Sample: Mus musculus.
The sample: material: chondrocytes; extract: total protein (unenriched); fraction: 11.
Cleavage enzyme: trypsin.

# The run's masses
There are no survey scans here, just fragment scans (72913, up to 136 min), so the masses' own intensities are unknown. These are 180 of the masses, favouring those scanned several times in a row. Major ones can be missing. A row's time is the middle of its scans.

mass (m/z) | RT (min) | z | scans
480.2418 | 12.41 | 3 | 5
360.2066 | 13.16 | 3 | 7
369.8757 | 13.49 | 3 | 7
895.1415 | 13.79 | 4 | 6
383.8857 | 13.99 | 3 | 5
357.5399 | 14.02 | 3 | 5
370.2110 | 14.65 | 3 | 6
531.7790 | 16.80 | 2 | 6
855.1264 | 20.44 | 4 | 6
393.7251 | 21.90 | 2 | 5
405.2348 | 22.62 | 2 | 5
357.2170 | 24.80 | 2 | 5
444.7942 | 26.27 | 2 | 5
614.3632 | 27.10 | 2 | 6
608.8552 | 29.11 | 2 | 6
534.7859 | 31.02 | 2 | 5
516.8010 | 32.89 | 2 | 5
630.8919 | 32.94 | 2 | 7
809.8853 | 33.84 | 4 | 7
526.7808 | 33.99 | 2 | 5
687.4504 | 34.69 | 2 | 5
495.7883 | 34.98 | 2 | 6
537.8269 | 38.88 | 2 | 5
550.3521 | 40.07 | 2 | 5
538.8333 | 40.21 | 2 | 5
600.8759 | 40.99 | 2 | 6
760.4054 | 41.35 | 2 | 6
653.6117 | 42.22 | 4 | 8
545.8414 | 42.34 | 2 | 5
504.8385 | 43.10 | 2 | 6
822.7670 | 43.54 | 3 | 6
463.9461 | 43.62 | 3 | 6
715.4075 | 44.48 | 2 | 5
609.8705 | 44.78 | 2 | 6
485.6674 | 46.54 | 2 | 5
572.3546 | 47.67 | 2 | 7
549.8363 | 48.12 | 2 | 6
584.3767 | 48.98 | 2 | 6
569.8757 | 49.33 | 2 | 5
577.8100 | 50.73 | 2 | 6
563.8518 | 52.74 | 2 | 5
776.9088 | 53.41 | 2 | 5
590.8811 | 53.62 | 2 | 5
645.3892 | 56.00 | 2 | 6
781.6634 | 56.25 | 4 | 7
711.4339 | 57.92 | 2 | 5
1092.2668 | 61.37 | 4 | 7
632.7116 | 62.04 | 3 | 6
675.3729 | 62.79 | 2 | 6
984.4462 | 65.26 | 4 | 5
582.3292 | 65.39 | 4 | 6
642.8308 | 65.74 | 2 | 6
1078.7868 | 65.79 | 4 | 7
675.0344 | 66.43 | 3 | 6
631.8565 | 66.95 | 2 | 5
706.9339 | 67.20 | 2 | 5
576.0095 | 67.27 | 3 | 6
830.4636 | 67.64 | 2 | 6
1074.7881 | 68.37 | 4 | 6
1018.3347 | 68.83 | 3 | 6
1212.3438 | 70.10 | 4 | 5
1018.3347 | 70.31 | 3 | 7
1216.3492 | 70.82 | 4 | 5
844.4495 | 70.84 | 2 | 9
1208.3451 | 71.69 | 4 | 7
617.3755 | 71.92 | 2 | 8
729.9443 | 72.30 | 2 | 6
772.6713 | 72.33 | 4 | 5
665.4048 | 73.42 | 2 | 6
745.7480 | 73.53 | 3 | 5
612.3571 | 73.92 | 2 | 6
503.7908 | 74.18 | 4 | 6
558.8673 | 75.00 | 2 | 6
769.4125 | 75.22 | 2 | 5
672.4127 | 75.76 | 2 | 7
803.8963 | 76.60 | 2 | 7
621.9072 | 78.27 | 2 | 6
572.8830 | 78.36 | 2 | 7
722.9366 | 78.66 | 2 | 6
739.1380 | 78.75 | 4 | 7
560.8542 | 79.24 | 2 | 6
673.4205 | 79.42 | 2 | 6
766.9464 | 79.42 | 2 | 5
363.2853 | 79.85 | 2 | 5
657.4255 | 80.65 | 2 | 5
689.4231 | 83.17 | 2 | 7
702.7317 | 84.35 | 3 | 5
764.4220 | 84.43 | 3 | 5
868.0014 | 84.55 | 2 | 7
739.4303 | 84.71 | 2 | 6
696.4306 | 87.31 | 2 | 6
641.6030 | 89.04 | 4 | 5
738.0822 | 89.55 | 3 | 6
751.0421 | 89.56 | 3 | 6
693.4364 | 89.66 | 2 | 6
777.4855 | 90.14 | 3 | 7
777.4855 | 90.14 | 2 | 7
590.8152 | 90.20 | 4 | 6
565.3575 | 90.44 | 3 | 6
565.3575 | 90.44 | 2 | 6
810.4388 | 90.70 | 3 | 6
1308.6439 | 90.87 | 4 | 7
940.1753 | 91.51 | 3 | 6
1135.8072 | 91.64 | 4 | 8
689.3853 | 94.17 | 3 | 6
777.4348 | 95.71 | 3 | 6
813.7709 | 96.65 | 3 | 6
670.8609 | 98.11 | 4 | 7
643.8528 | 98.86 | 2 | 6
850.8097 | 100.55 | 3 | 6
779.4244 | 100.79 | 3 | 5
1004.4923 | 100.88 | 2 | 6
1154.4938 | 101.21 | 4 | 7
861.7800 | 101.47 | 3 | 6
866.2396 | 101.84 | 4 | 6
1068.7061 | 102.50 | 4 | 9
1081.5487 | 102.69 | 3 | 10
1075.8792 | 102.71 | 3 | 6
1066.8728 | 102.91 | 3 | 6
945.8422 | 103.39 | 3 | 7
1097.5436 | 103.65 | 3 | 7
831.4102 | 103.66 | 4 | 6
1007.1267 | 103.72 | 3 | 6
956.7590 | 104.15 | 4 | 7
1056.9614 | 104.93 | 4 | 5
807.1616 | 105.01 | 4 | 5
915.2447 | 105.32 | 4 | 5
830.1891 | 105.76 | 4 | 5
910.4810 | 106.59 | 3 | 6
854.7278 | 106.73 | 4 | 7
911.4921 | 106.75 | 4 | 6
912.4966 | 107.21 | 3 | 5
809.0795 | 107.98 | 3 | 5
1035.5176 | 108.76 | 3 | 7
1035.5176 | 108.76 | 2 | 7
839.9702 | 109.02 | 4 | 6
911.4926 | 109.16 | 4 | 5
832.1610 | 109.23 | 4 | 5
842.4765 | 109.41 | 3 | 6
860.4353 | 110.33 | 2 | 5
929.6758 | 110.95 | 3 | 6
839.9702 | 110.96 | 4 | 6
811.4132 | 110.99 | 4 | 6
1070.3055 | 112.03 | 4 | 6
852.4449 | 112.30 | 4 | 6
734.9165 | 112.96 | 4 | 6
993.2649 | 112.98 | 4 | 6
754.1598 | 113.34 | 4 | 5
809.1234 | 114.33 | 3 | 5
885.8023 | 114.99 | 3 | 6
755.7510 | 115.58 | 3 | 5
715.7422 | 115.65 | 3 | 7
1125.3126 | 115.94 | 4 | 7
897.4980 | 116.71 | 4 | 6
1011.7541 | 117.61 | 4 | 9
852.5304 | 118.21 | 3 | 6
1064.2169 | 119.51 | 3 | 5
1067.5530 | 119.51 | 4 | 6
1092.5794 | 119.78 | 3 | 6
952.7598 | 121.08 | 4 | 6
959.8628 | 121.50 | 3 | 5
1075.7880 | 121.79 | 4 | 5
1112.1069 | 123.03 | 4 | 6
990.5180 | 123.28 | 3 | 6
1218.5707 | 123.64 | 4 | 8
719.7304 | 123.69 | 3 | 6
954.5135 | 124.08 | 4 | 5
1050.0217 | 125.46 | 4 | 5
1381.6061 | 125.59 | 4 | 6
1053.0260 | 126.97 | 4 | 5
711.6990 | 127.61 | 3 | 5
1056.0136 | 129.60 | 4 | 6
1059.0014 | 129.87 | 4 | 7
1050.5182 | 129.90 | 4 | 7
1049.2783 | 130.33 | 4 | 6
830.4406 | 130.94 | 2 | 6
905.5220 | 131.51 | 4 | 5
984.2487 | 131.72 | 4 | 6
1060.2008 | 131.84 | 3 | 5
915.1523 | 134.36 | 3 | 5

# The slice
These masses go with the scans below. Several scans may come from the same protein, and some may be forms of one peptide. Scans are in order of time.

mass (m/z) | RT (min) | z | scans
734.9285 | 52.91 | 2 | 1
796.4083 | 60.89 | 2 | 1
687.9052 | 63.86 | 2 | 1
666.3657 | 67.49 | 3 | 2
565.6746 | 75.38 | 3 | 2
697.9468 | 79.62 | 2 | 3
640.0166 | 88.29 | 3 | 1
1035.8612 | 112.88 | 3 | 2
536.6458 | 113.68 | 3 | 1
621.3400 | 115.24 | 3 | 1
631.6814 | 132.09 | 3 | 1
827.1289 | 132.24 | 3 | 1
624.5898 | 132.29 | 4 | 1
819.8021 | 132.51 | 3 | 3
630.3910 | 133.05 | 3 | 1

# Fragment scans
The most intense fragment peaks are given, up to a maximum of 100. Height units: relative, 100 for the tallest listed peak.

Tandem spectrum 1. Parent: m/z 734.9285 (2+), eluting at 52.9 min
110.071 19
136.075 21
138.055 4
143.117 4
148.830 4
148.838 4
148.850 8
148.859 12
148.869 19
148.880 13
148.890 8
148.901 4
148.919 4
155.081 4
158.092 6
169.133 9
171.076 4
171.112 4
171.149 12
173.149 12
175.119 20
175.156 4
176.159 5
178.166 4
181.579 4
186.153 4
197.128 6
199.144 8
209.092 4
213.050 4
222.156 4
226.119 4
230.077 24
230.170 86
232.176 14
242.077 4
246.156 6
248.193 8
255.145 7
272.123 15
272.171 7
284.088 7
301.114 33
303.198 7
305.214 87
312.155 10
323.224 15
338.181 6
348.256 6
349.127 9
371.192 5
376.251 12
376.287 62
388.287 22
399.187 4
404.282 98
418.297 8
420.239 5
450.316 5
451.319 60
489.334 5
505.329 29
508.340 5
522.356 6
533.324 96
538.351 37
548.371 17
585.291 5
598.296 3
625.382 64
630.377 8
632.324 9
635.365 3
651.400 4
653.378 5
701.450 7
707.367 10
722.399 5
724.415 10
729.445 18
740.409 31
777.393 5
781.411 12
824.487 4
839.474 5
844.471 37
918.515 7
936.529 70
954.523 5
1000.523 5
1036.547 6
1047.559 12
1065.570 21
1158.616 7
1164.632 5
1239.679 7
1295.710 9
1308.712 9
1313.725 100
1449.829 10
Peak identities: internal PV-CO (169.133); internal PV (197.128); intact tag (305.214); internal PVD (312.155); a1 (376.287); internal PVDS (399.187); b1 (404.282); y5++ (420.239); y1 (451.319); a2 (505.329); b2 (533.324); y2 (538.351); y3 (625.382); b3 (630.377); a4 (701.450); y4-H2O (722.399); b4 (729.445); y4 (740.409); y5 (839.474); b5 (844.471); y6-H2O (918.515); y6 (936.529); b7-H2O (1000.523); y7-H2O (1047.559); y7 (1065.570)
Best match: (tmtpro)-VEPVDSSK(tmtpro)
Confidence in the match: 99%
Protein: Complement C4-B (C4b, P01029) (or a close relative)

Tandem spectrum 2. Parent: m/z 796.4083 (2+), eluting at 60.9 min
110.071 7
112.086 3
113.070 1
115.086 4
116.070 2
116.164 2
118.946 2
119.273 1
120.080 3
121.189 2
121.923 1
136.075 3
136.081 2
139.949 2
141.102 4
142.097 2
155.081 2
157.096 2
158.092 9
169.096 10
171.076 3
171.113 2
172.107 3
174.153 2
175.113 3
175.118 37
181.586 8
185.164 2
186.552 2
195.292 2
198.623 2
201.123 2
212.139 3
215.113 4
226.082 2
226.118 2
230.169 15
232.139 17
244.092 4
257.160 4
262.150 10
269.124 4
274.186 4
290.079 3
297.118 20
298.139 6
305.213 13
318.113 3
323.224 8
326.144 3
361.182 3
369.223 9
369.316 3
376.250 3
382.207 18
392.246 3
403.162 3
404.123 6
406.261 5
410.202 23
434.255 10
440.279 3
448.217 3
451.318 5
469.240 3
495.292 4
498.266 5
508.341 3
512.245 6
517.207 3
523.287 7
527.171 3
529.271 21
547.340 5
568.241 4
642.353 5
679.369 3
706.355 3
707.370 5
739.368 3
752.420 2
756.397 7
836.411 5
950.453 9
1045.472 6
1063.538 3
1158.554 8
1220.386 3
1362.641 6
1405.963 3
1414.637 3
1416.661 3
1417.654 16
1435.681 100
Peak identities: Imm-R-NH3 (112.086); y1-NH3 (158.092); y1 (175.118); y2-NH3 (215.113); y2 (232.139); internal PAE (298.139); intact tag (305.213); y3 (361.182); internal LC(cam)E (403.162); internal C(cam)EN (404.123); a1 (406.261); b1 (434.255); y5-NH3 (512.245); internal LC(cam)EN (517.207); y5 (529.271); b2 (547.340); y6 (642.353); a3 (679.369); b3 (707.370); y7-NH3 (739.368); y7 (756.397); b4 (836.411); b5 (950.453); y9 (1045.472); b6 (1063.538); y10 (1158.554)
Best match: (tmtpro)-ELC(cam)ENLPAEGR
Confidence in the match: 99%
Protein: Serine/threonine-protein phosphatase 2A 65 kDa regulatory subunit A beta isoform (Ppp2r1b, Q7TNP2)

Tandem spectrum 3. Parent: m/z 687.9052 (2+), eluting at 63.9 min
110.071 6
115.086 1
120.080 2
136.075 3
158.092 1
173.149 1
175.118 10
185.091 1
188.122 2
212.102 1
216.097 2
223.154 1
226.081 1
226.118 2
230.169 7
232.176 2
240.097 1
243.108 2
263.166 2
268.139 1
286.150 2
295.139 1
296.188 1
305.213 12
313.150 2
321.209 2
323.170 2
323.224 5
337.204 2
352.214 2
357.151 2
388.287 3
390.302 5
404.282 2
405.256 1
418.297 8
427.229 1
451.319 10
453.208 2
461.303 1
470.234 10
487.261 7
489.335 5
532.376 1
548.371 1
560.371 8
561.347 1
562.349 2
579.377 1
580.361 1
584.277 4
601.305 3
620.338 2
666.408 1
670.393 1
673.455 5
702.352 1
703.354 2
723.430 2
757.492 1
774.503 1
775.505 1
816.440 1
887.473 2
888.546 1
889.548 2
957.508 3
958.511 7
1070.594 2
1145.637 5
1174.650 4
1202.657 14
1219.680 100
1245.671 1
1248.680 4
Peak identities: y1-NH3 (158.092); y1 (175.118); y2-NH3 (286.150); internal TNP-H2O (295.139); intact tag (305.213); internal TNP (313.150); a1 (390.302); b1 (418.297); y4-NH3 (470.234); y4 (487.261); b2 (489.335); a3 (532.376); b3 (560.371); y5-NH3 (584.277); y5 (601.305); b4 (673.455); y6 (702.352); b5 (774.503); b6 (888.546); y9 (957.508)
Best match: (tmtpro)-IAAITNPSQR
Confidence in the match: 99%
Protein: Unconventional myosin-Id (Myo1d, Q5SYD0)

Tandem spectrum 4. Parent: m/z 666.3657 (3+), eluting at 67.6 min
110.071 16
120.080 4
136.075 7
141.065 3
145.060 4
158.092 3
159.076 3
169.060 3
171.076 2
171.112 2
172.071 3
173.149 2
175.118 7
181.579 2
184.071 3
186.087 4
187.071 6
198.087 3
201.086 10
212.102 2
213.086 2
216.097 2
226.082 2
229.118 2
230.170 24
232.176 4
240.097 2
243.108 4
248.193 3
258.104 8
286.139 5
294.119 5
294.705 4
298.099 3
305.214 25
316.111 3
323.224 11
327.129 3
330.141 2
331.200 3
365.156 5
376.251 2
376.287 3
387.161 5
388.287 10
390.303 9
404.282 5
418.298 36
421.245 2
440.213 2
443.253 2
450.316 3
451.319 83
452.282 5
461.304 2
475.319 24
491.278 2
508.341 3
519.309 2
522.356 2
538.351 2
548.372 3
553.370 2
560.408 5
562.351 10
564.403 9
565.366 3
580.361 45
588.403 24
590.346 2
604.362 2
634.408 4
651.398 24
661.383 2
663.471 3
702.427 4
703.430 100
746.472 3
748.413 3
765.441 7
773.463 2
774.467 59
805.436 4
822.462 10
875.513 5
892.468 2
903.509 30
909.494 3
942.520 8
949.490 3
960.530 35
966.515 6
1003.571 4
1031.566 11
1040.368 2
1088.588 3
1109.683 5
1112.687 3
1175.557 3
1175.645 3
Peak identities: internal GS (145.060); internal NA-CO (158.092); internal DA-CO (159.076); internal GL (171.112); internal GN (172.071); internal NA (186.087); internal DA (187.071); internal AGS-H2O (198.087); internal AE (201.086); internal AGS (216.097); internal LD (229.118); internal GNA (243.108); internal GLD (286.139); intact tag (305.214); internal DAE (316.111); internal SGNA (330.141); a1 (390.303); b1 (418.298); y1 (451.319); b2 (475.319); a3 (560.408); y2-H2O (562.351); y2 (580.361); b3 (588.403); y3 (651.398); b4 (703.430); a5 (746.472); y4-NH3 (748.413); y4 (765.441); b5 (774.467); y5-NH3 (805.436); y5 (822.462); a6 (875.513); y6-NH3 (892.468); b6 (903.509); y6 (909.494); b7-H2O (942.520); y7-NH3 (949.490); b7 (960.530); y7 (966.515); a8 (1003.571); b8 (1031.566); b9 (1088.588)
Best match: (tmtpro)-IGLDAEGAGSGNAEK(tmtpro)
Confidence in the match: 99%
Protein: Uroporphyrinogen-III synthase (Uros, P51163)

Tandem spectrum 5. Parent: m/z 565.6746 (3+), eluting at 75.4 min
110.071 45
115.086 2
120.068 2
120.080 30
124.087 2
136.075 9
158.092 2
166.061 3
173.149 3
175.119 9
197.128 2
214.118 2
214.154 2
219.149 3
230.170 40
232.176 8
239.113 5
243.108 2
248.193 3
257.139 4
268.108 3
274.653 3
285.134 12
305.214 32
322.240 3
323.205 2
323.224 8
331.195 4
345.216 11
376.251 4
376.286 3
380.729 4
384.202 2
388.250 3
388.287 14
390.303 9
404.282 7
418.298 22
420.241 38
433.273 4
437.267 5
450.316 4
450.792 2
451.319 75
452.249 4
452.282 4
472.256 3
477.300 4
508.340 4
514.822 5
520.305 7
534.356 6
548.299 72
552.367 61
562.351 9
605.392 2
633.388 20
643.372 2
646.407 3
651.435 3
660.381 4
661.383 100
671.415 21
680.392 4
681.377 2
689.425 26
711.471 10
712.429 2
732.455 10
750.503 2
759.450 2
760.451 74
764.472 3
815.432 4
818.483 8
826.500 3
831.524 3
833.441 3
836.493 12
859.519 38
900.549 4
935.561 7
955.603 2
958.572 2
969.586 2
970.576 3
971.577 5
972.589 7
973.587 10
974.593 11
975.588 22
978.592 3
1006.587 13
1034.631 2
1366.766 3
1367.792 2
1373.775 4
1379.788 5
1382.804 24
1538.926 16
Peak identities: Imm-H (110.071); Imm-F (120.080); internal HT (239.113); internal FH-CO (257.139); internal FH (285.134); intact tag (305.214); y3++ (345.216); internal VFH (384.202); b1 (420.241); y1 (451.319); a2 (520.305); y2-H2O (534.356); b2 (548.299); y2 (552.367); a3 (633.388); b3-H2O (643.372); b3 (661.383); y3-H2O (671.415); y3 (689.425); a4 (732.455); b4 (760.451); y4-H2O (818.483); a5 (831.524); y4 (836.493); b5 (859.519); y5 (935.561); a6 (978.592); b6 (1006.587); y6 (1034.631)
Best match: (tmtpro)-DQLVVFHTK(tmtpro)
Confidence in the match: 99%
Protein: Unconventional myosin-Id (Myo1d, Q5SYD0)

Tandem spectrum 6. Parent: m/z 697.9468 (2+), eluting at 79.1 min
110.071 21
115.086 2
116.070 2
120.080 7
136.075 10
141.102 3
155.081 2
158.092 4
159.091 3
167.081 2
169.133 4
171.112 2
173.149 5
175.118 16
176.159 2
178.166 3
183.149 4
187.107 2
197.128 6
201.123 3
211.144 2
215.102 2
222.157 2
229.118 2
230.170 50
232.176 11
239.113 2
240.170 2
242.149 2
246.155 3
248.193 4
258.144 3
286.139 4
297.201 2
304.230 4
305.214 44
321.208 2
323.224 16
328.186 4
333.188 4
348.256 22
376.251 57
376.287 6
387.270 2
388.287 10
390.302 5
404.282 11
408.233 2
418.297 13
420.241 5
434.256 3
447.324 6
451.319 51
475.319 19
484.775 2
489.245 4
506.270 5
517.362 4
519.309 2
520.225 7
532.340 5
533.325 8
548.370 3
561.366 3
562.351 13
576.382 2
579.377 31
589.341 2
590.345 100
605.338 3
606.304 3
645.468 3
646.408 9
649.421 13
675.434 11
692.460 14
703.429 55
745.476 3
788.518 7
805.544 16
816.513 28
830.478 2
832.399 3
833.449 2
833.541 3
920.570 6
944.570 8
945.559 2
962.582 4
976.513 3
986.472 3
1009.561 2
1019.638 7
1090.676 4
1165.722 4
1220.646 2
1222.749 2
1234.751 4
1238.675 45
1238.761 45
Peak identities: internal VD-CO (187.107); internal DL-CO (201.123); internal VD (215.102); internal DL (229.118); internal IQ (242.149); intact tag (305.214); internal VDL (328.186); a1 (348.256); b1 (376.251); a2 (447.324); y1 (451.319); b2 (475.319); y2-H2O (561.366); a3 (562.351); y2 (579.377); b3 (590.345); y3-NH3 (675.434); y3 (692.460); b4 (703.429); y4-NH3 (788.518); y4 (805.544); b5 (816.513); y5 (920.570); b6 (944.570); y6 (1019.638)
Best match: (tmtpro)-AVDLIQK(tmtpro)
Confidence in the match: 99%
Protein: Complement C4-B (C4b, P01029) (or a close relative)

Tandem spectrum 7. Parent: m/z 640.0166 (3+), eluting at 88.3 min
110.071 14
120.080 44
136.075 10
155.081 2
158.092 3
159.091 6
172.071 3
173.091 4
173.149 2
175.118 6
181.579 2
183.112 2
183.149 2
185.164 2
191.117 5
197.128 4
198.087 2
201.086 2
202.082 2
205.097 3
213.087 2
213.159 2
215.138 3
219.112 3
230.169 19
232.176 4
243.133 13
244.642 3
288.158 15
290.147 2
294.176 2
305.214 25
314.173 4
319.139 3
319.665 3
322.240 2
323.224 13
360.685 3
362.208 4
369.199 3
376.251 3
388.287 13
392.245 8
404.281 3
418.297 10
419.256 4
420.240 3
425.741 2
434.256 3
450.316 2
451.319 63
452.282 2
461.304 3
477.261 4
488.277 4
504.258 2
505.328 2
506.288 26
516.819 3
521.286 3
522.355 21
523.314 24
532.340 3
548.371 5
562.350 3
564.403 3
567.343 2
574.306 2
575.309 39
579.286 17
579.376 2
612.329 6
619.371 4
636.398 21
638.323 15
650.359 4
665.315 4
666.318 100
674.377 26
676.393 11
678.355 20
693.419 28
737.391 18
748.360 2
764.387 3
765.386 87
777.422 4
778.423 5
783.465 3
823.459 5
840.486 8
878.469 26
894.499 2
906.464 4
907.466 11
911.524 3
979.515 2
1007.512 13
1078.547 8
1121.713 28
Peak identities: Imm-F (120.080); internal GN (172.071); internal EA-CO (173.091); internal VL-CO (185.164); internal AF-CO (191.117); internal EA (201.086); internal FG (205.097); internal VL (213.159); internal LE-CO (215.138); internal AF (219.112); internal LE (243.133); intact tag (305.214); internal FGN (319.139); b1 (392.245); y1 (451.319); b2-H2O (488.277); y2-NH3 (505.328); b2 (506.288); y2 (522.355); y3-NH3 (619.371); y3 (636.398); a3 (638.323); b3 (666.318); y4-NH3 (676.393); y4 (693.419); a4 (737.391); b4-NH3 (748.360); b4 (765.386); y5-NH3 (823.459); y5 (840.486); b5 (878.469); y6-NH3 (894.499); y6 (911.524); a6 (979.515); b6 (1007.512); b7 (1078.547)
Best match: (tmtpro)-SNC(cam)VLEAFGNAK(tmtpro)
Confidence in the match: 99%
Protein: Unconventional myosin-Id (Myo1d, Q5SYD0)

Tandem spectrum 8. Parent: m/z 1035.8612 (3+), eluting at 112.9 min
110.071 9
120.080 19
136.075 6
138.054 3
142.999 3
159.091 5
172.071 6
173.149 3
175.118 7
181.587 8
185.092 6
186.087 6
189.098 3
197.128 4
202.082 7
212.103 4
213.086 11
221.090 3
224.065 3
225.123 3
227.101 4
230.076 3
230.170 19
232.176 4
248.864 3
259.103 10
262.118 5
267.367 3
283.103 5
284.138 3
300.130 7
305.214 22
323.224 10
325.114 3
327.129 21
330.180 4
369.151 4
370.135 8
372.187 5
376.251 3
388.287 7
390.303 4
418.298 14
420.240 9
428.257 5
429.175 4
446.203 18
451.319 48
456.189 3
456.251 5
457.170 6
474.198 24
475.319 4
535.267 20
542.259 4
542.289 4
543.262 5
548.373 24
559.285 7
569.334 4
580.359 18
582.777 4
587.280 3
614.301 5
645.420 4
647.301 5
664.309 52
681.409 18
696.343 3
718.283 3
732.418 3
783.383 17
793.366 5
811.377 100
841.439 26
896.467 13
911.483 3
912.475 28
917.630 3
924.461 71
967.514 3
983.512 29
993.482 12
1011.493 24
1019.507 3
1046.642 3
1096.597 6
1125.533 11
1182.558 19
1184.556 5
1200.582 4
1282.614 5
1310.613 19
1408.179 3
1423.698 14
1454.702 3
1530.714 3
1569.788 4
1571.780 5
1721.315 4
Peak identities: Imm-F (120.080); internal NG (172.071); internal PD-CO (185.092); internal GQ (186.087); internal SN (202.082); internal PD (213.086); internal DN (230.076); internal SNG (259.103); internal NF (262.118); internal NGQ (300.130); intact tag (305.214); internal PDN (327.129); internal LSNG (372.187); b1 (420.240); y1 (451.319); internal PDNF (474.198); b2 (535.267); y2 (580.359); internal PDNFI (587.280); b3 (664.309); y3 (681.409); a4 (783.383); b4-H2O (793.366); b4 (811.377); y4 (841.439); a5 (896.467); y5 (912.475); b5 (924.461); y6 (983.512); b6-H2O (993.482); b6 (1011.493); y7 (1096.597); b7 (1125.533); b8 (1182.558); a9 (1282.614); b9 (1310.613); b10 (1423.698); y11 (1569.788)
Best match: (tmtpro)-DDEFLSNGQLLPDNFIAAC(cam)TEK(tmtpro)
Confidence in the match: 99%
Protein: S-formylglutathione hydrolase (Esd, Q9R0P3)

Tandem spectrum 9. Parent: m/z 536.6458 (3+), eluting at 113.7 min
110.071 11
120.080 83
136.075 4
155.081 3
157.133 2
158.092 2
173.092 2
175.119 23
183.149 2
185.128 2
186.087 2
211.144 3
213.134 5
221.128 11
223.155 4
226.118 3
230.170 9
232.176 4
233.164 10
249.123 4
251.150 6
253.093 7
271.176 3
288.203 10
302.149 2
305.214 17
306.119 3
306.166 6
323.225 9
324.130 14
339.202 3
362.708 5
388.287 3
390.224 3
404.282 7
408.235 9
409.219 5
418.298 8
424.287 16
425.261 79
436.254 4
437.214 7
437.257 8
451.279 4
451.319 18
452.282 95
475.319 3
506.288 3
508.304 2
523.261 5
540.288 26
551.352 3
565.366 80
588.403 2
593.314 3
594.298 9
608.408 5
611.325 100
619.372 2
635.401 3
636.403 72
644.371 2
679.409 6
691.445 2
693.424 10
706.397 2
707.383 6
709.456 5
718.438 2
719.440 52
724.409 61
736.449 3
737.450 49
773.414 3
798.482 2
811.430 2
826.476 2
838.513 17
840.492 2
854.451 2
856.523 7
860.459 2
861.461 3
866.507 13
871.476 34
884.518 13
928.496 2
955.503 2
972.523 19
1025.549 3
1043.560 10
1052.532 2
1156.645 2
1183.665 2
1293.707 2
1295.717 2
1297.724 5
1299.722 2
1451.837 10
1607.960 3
Peak identities: Imm-H (110.071); Imm-F (120.080); internal AT-H2O (155.081); internal IA-CO (157.133); y1-NH3 (158.092); internal AT (173.092); y1 (175.119); internal IA (185.128); y3++ (213.134); internal TF-CO (221.128); internal HI-CO (223.155); internal TF (249.123); internal HI (251.150); internal DH (253.093); y2-NH3 (271.176); y2 (288.203); intact tag (305.214); y5++ (306.166); internal ADH (324.130); y6++ (362.708); y3-NH3 (408.235); a1 (424.287); y3 (425.261); internal IADH (437.214); b1 (452.282); y4-NH3 (523.261); y4 (540.288); b2 (565.366); y5-H2O (593.314); y5-NH3 (594.298); a3 (608.408); y5 (611.325); b3 (636.403); y6-H2O (706.397); y6-NH3 (707.383); a4 (709.456); b4-H2O (719.440); y6 (724.409); b4 (737.450); y7-NH3 (854.451); a5 (856.523); b5-H2O (866.507); y7 (871.476); b5 (884.518); y8-NH3 (955.503); y8 (972.523); y9-H2O (1025.549); y9 (1043.560); y10 (1156.645); b8 (1183.665)
Best match: (tmtpro)-FIATFIADHIR
Confidence in the match: 99%
Protein: S-formylglutathione hydrolase (Esd, Q9R0P3)

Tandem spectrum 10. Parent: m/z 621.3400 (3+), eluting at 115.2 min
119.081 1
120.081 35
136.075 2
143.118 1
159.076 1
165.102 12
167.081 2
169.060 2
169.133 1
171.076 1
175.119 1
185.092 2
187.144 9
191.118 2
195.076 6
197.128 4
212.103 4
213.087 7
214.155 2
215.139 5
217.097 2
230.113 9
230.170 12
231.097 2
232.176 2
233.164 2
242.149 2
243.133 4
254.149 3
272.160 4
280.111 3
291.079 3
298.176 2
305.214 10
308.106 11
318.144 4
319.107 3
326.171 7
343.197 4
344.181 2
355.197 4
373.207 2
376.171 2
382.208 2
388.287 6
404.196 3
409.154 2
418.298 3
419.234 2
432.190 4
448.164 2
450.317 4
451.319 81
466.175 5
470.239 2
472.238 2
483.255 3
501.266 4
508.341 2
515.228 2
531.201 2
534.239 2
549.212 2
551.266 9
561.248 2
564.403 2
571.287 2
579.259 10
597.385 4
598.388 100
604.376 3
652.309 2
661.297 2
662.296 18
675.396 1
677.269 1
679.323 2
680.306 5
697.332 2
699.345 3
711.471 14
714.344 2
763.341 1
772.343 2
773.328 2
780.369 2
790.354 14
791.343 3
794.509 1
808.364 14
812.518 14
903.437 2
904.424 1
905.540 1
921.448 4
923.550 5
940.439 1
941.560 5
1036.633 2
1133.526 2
Peak identities: Imm-F (120.081); internal TG (159.076); internal LT-CO (187.144); internal LT-H2O (197.128); internal TQ-H2O (212.103); internal ET-H2O (213.087); internal QI-CO (214.155); internal LT (215.139); internal TQ (230.113); internal ET (231.097); internal QI (242.149); internal IE (243.133); internal TGL-H2O (254.149); internal TGL (272.160); a2 (280.111); intact tag (305.214); b2 (308.106); internal C(cam)TG (319.107); internal IET-H2O (326.171); internal LTQ (343.197); internal IET (344.181); internal TGLT (373.207); b3 (409.154); internal C(cam)TGL (432.190); b4-H2O (448.164); y1 (451.319); b4 (466.175); internal TQIE (472.238); a5 (551.266); b5-H2O (561.248); b5 (579.259); y2 (598.388); a6 (652.309); b6-H2O (662.296); b6 (680.306); y3 (711.471); a7 (780.369); b7-H2O (790.354); b7-NH3 (791.343); y4-H2O (794.509); b7 (808.364); y4 (812.518); b8-H2O (903.437); b8-NH3 (904.424); b8 (921.448); y5-H2O (923.550); y5 (941.560); y6-H2O (1036.633); b10-H2O (1133.526)
Best match: FC(cam)TGLTQIETLFK(tmtpro)
Confidence in the match: 99%
Protein: Creatine kinase B-type (Ckb, Q04447)

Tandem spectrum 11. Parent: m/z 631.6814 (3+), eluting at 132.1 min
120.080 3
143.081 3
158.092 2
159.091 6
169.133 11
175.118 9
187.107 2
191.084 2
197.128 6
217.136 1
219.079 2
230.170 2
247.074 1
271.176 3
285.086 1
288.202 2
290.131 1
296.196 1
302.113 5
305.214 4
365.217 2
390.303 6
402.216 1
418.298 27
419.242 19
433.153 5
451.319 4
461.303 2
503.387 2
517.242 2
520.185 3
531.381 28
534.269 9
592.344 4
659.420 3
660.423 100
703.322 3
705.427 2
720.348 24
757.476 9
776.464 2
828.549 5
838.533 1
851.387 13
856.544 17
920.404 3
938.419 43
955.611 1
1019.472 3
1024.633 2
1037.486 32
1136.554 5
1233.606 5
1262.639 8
Peak identities: y1-NH3 (158.092); Imm-W (159.091); internal PV-CO (169.133); y1 (175.118); internal VS (187.107); internal SM-CO (191.084); internal PV (197.128); internal SM (219.079); internal DM (247.074); y2-NH3 (271.176); y2 (288.202); internal PVV (296.196); internal WD (302.113); intact tag (305.214); a1 (390.303); y3-NH3 (402.216); b1 (418.298); y3 (419.242); internal MWD (433.153); a2 (503.387); y4-NH3 (517.242); internal SMWD (520.185); b2 (531.381); y4 (534.269); b3 (660.423); y5-NH3 (703.322); y5 (720.348); b4 (757.476); a5 (828.549); b5-H2O (838.533); y6 (851.387); b5 (856.544); y7-H2O (920.404); y7 (938.419); b6 (955.611); y8-H2O (1019.472); b7-H2O (1024.633); y8 (1037.486); y9 (1136.554); y10 (1233.606)
Best match: (tmtpro)-LLEPVVSMWDMLR
Confidence in the match: 99%
Protein: Vacuolar protein sorting-associated protein 4B (Vps4b, P46467)

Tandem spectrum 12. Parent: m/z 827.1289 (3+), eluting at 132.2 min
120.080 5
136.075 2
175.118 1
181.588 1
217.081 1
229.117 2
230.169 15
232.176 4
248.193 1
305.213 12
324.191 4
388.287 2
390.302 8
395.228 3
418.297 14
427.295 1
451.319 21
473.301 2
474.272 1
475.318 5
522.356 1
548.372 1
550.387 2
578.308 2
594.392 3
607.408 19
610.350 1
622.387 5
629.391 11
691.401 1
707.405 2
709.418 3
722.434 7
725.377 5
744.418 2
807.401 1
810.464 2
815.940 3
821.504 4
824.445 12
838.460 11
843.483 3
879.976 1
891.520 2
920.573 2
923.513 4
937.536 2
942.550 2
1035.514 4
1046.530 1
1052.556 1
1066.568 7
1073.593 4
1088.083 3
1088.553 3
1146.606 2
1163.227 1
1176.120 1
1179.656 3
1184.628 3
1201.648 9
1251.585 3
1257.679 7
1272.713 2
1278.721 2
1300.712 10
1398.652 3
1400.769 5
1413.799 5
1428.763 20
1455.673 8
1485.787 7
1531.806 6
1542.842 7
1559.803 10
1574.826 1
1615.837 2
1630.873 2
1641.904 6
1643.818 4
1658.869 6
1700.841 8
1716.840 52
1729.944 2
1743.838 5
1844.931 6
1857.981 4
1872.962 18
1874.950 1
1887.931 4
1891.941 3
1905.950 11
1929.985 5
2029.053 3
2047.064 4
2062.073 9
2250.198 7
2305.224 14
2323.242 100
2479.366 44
Peak identities: no ion series assigned
Best match: unidentified

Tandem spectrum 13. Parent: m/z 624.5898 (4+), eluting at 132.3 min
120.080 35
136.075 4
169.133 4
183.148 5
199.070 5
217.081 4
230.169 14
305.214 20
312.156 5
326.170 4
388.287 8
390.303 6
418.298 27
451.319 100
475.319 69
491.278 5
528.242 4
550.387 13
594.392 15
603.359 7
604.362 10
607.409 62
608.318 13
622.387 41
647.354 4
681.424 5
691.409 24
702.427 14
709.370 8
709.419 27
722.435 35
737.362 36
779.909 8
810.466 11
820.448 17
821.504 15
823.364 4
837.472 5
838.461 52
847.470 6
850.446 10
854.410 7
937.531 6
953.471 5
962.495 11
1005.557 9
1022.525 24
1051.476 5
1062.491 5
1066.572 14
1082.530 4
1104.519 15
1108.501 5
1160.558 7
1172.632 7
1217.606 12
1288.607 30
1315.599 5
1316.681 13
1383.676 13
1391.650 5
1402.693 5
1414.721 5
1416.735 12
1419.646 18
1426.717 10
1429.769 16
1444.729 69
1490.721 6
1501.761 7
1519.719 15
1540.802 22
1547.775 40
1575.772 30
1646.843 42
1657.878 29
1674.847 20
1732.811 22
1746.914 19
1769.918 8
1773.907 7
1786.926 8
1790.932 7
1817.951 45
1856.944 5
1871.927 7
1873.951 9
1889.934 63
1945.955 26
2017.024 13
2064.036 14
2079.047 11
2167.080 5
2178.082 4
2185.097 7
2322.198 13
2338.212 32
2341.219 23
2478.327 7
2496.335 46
Peak identities: Imm-F (120.080); internal SE-H2O (199.070); internal SE (217.081); intact tag (305.214); a1 (390.303); b1 (418.298); y1 (451.319); b2 (475.319); y2 (550.387); a3 (594.392); y3 (607.409); b3 (622.387); a4 (681.424); b4-H2O (691.409); b4 (709.419); y4 (722.435); y11++ (779.909); a5 (810.466); b5-H2O (820.448); y5 (821.504); b5 (838.461); b6 (937.531); b7 (1104.519); b8 (1217.606); b9 (1316.681); a10 (1416.735); b10-H2O (1426.717); b10 (1444.729); y11-H2O (1540.802); a11 (1547.775); b11 (1575.772); a12 (1646.843); y12 (1657.878); b12 (1674.847); b13 (1773.907); y13 (1786.926); y14-NH3 (1856.944); y14 (1873.951); b15 (1945.955)
Best match: (tmtpro)-LGFSEVELVQMVVDGVK(tmtpro) + a calcium ion in place of two protons (+37.947 Da) (site open)
Confidence in the match: 90%
Protein: Creatine kinase B-type (Ckb, Q04447)

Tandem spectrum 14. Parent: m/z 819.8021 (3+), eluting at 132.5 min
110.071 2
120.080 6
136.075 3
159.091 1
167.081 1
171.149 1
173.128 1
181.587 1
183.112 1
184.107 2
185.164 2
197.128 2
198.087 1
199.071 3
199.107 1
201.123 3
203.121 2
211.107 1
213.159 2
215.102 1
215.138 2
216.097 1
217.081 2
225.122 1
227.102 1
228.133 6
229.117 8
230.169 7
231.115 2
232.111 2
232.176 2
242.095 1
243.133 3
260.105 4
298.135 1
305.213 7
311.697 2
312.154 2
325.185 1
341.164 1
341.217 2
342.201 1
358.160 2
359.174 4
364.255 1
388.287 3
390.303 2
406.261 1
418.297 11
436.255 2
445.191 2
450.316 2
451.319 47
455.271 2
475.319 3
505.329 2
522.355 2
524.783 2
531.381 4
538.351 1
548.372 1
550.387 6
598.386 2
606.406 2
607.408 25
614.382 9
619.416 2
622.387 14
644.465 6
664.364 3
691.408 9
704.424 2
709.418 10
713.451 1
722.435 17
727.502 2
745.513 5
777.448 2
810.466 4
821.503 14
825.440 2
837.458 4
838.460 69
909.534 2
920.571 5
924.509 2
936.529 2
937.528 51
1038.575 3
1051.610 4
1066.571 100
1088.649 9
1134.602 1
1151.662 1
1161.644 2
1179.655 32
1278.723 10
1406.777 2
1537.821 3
Compared with scan 13, this peptide measures about 37.95 Da lighter. The peaks in common include scan 13's b4, b5, b6, y1, y2, y3, y4 and y5. Shifted by that mass: that scan's b7 to 1066.571, b8 to 1179.655, b9 to 1278.723, b10 to 1406.777, b11 to 1537.821.
Peak identities: Imm-F (120.080); internal LV-CO (185.164); internal SE-H2O (199.071); internal EV-CO (201.123); internal MV-CO (203.121); internal EV-H2O (211.107); internal LV (213.159); internal VD (215.102); internal EL-CO (215.138); internal SE (217.081); internal EL-H2O (225.122); internal VQ (228.133); internal EV (229.117); internal MV (231.115); internal QM-CO (232.111); internal EL (243.133); internal QM (260.105); intact tag (305.213); internal LVQ (341.217); internal VEL (342.201); internal EVE (358.160); internal VQM (359.174); a1 (390.303); b1 (418.297); internal SEVE (445.191); y1 (451.319); b2 (475.319); y2 (550.387); y3 (607.408); b3 (622.387); b4-H2O (691.408); y4-H2O (704.424); b4 (709.418); y4 (722.435); y12++ (810.466); y5 (821.503); b5 (838.460); a6 (909.534); y6 (920.571); b6 (937.528); a7 (1038.575); y7 (1051.610); b7 (1066.571); a8 (1151.662); b8-H2O (1161.644); b8 (1179.655); b9 (1278.723); b10 (1406.777); b11 (1537.821)
Best match: (tmtpro)-LGFSEVELVQMVVDGVK(tmtpro)
Confidence in the match: 99%
Protein: Creatine kinase B-type (Ckb, Q04447)

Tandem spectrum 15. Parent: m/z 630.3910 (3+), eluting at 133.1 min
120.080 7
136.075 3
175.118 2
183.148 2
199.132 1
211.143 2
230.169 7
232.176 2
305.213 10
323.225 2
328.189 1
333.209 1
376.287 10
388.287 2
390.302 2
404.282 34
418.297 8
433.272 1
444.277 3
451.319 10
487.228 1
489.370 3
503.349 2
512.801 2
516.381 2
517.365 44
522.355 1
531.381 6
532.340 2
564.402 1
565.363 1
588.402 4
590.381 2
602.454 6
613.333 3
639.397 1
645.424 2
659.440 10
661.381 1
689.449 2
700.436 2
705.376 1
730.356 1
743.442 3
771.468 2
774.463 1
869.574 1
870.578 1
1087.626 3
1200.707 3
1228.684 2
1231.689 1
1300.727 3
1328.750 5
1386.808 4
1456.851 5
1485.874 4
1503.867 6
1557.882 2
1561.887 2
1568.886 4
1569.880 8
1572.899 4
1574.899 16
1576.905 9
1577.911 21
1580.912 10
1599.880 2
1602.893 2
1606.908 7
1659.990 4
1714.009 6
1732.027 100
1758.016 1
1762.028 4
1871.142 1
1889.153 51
Peak identities: no ion series assigned
Best match: no reliable match

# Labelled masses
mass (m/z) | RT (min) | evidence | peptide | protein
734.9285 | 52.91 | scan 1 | (tmtpro)-VEPVDSSK(tmtpro) | C4b (or a close relative)
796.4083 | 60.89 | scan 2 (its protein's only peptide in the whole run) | (tmtpro)-ELC(cam)ENLPAEGR | Ppp2r1b (rests on one peptide)
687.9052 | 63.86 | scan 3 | (tmtpro)-IAAITNPSQR | Myo1d
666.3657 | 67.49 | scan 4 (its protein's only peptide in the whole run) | (tmtpro)-IGLDAEGAGSGNAEK(tmtpro) | Uros (rests on one peptide)
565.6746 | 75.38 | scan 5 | (tmtpro)-DQLVVFHTK(tmtpro) | Myo1d
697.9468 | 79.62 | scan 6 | (tmtpro)-AVDLIQK(tmtpro) | C4b (or a close relative)
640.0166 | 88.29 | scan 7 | (tmtpro)-SNC(cam)VLEAFGNAK(tmtpro) | Myo1d
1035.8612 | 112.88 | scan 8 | (tmtpro)-DDEFLSNGQLLPDNFIAAC(cam)TEK(tmtpro) | Esd
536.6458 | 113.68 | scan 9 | (tmtpro)-FIATFIADHIR | Esd
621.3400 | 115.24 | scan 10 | FC(cam)TGLTQIETLFK(tmtpro) | Ckb
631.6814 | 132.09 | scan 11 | (tmtpro)-LLEPVVSMWDMLR | Vps4b
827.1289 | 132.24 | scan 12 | unassigned | -
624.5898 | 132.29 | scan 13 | (tmtpro)-LGFSEVELVQMVVDGVK(tmtpro) with a calcium ion in place of two protons (+37.947 Da); the site is not settled | Ckb
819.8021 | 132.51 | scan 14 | (tmtpro)-LGFSEVELVQMVVDGVK(tmtpro) | Ckb
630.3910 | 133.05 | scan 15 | unassigned | -

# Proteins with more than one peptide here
- Scans 1 and 6: 2 peptides of Complement C4-B (C4b, P01029). These scans cover residues 784-791 and 1041-1047 of its 1738 residues. Each could also come from a close relative.
- Scans 3, 5 and 7: 3 peptides of Unconventional myosin-Id (Myo1d, Q5SYD0). These scans cover residues 119-128, 141-152 and 914-922 of its 1006 residues.
- Scans 8 and 9: 2 peptides of S-formylglutathione hydrolase (Esd, Q9R0P3). These scans cover residues 225-246 and 264-274 of its 282 residues.
- Scans 10, 13 and 14: 2 peptides of Creatine kinase B-type (Ckb, Q04447). These scans cover residues 253-265 and 342-358 of its 381 residues.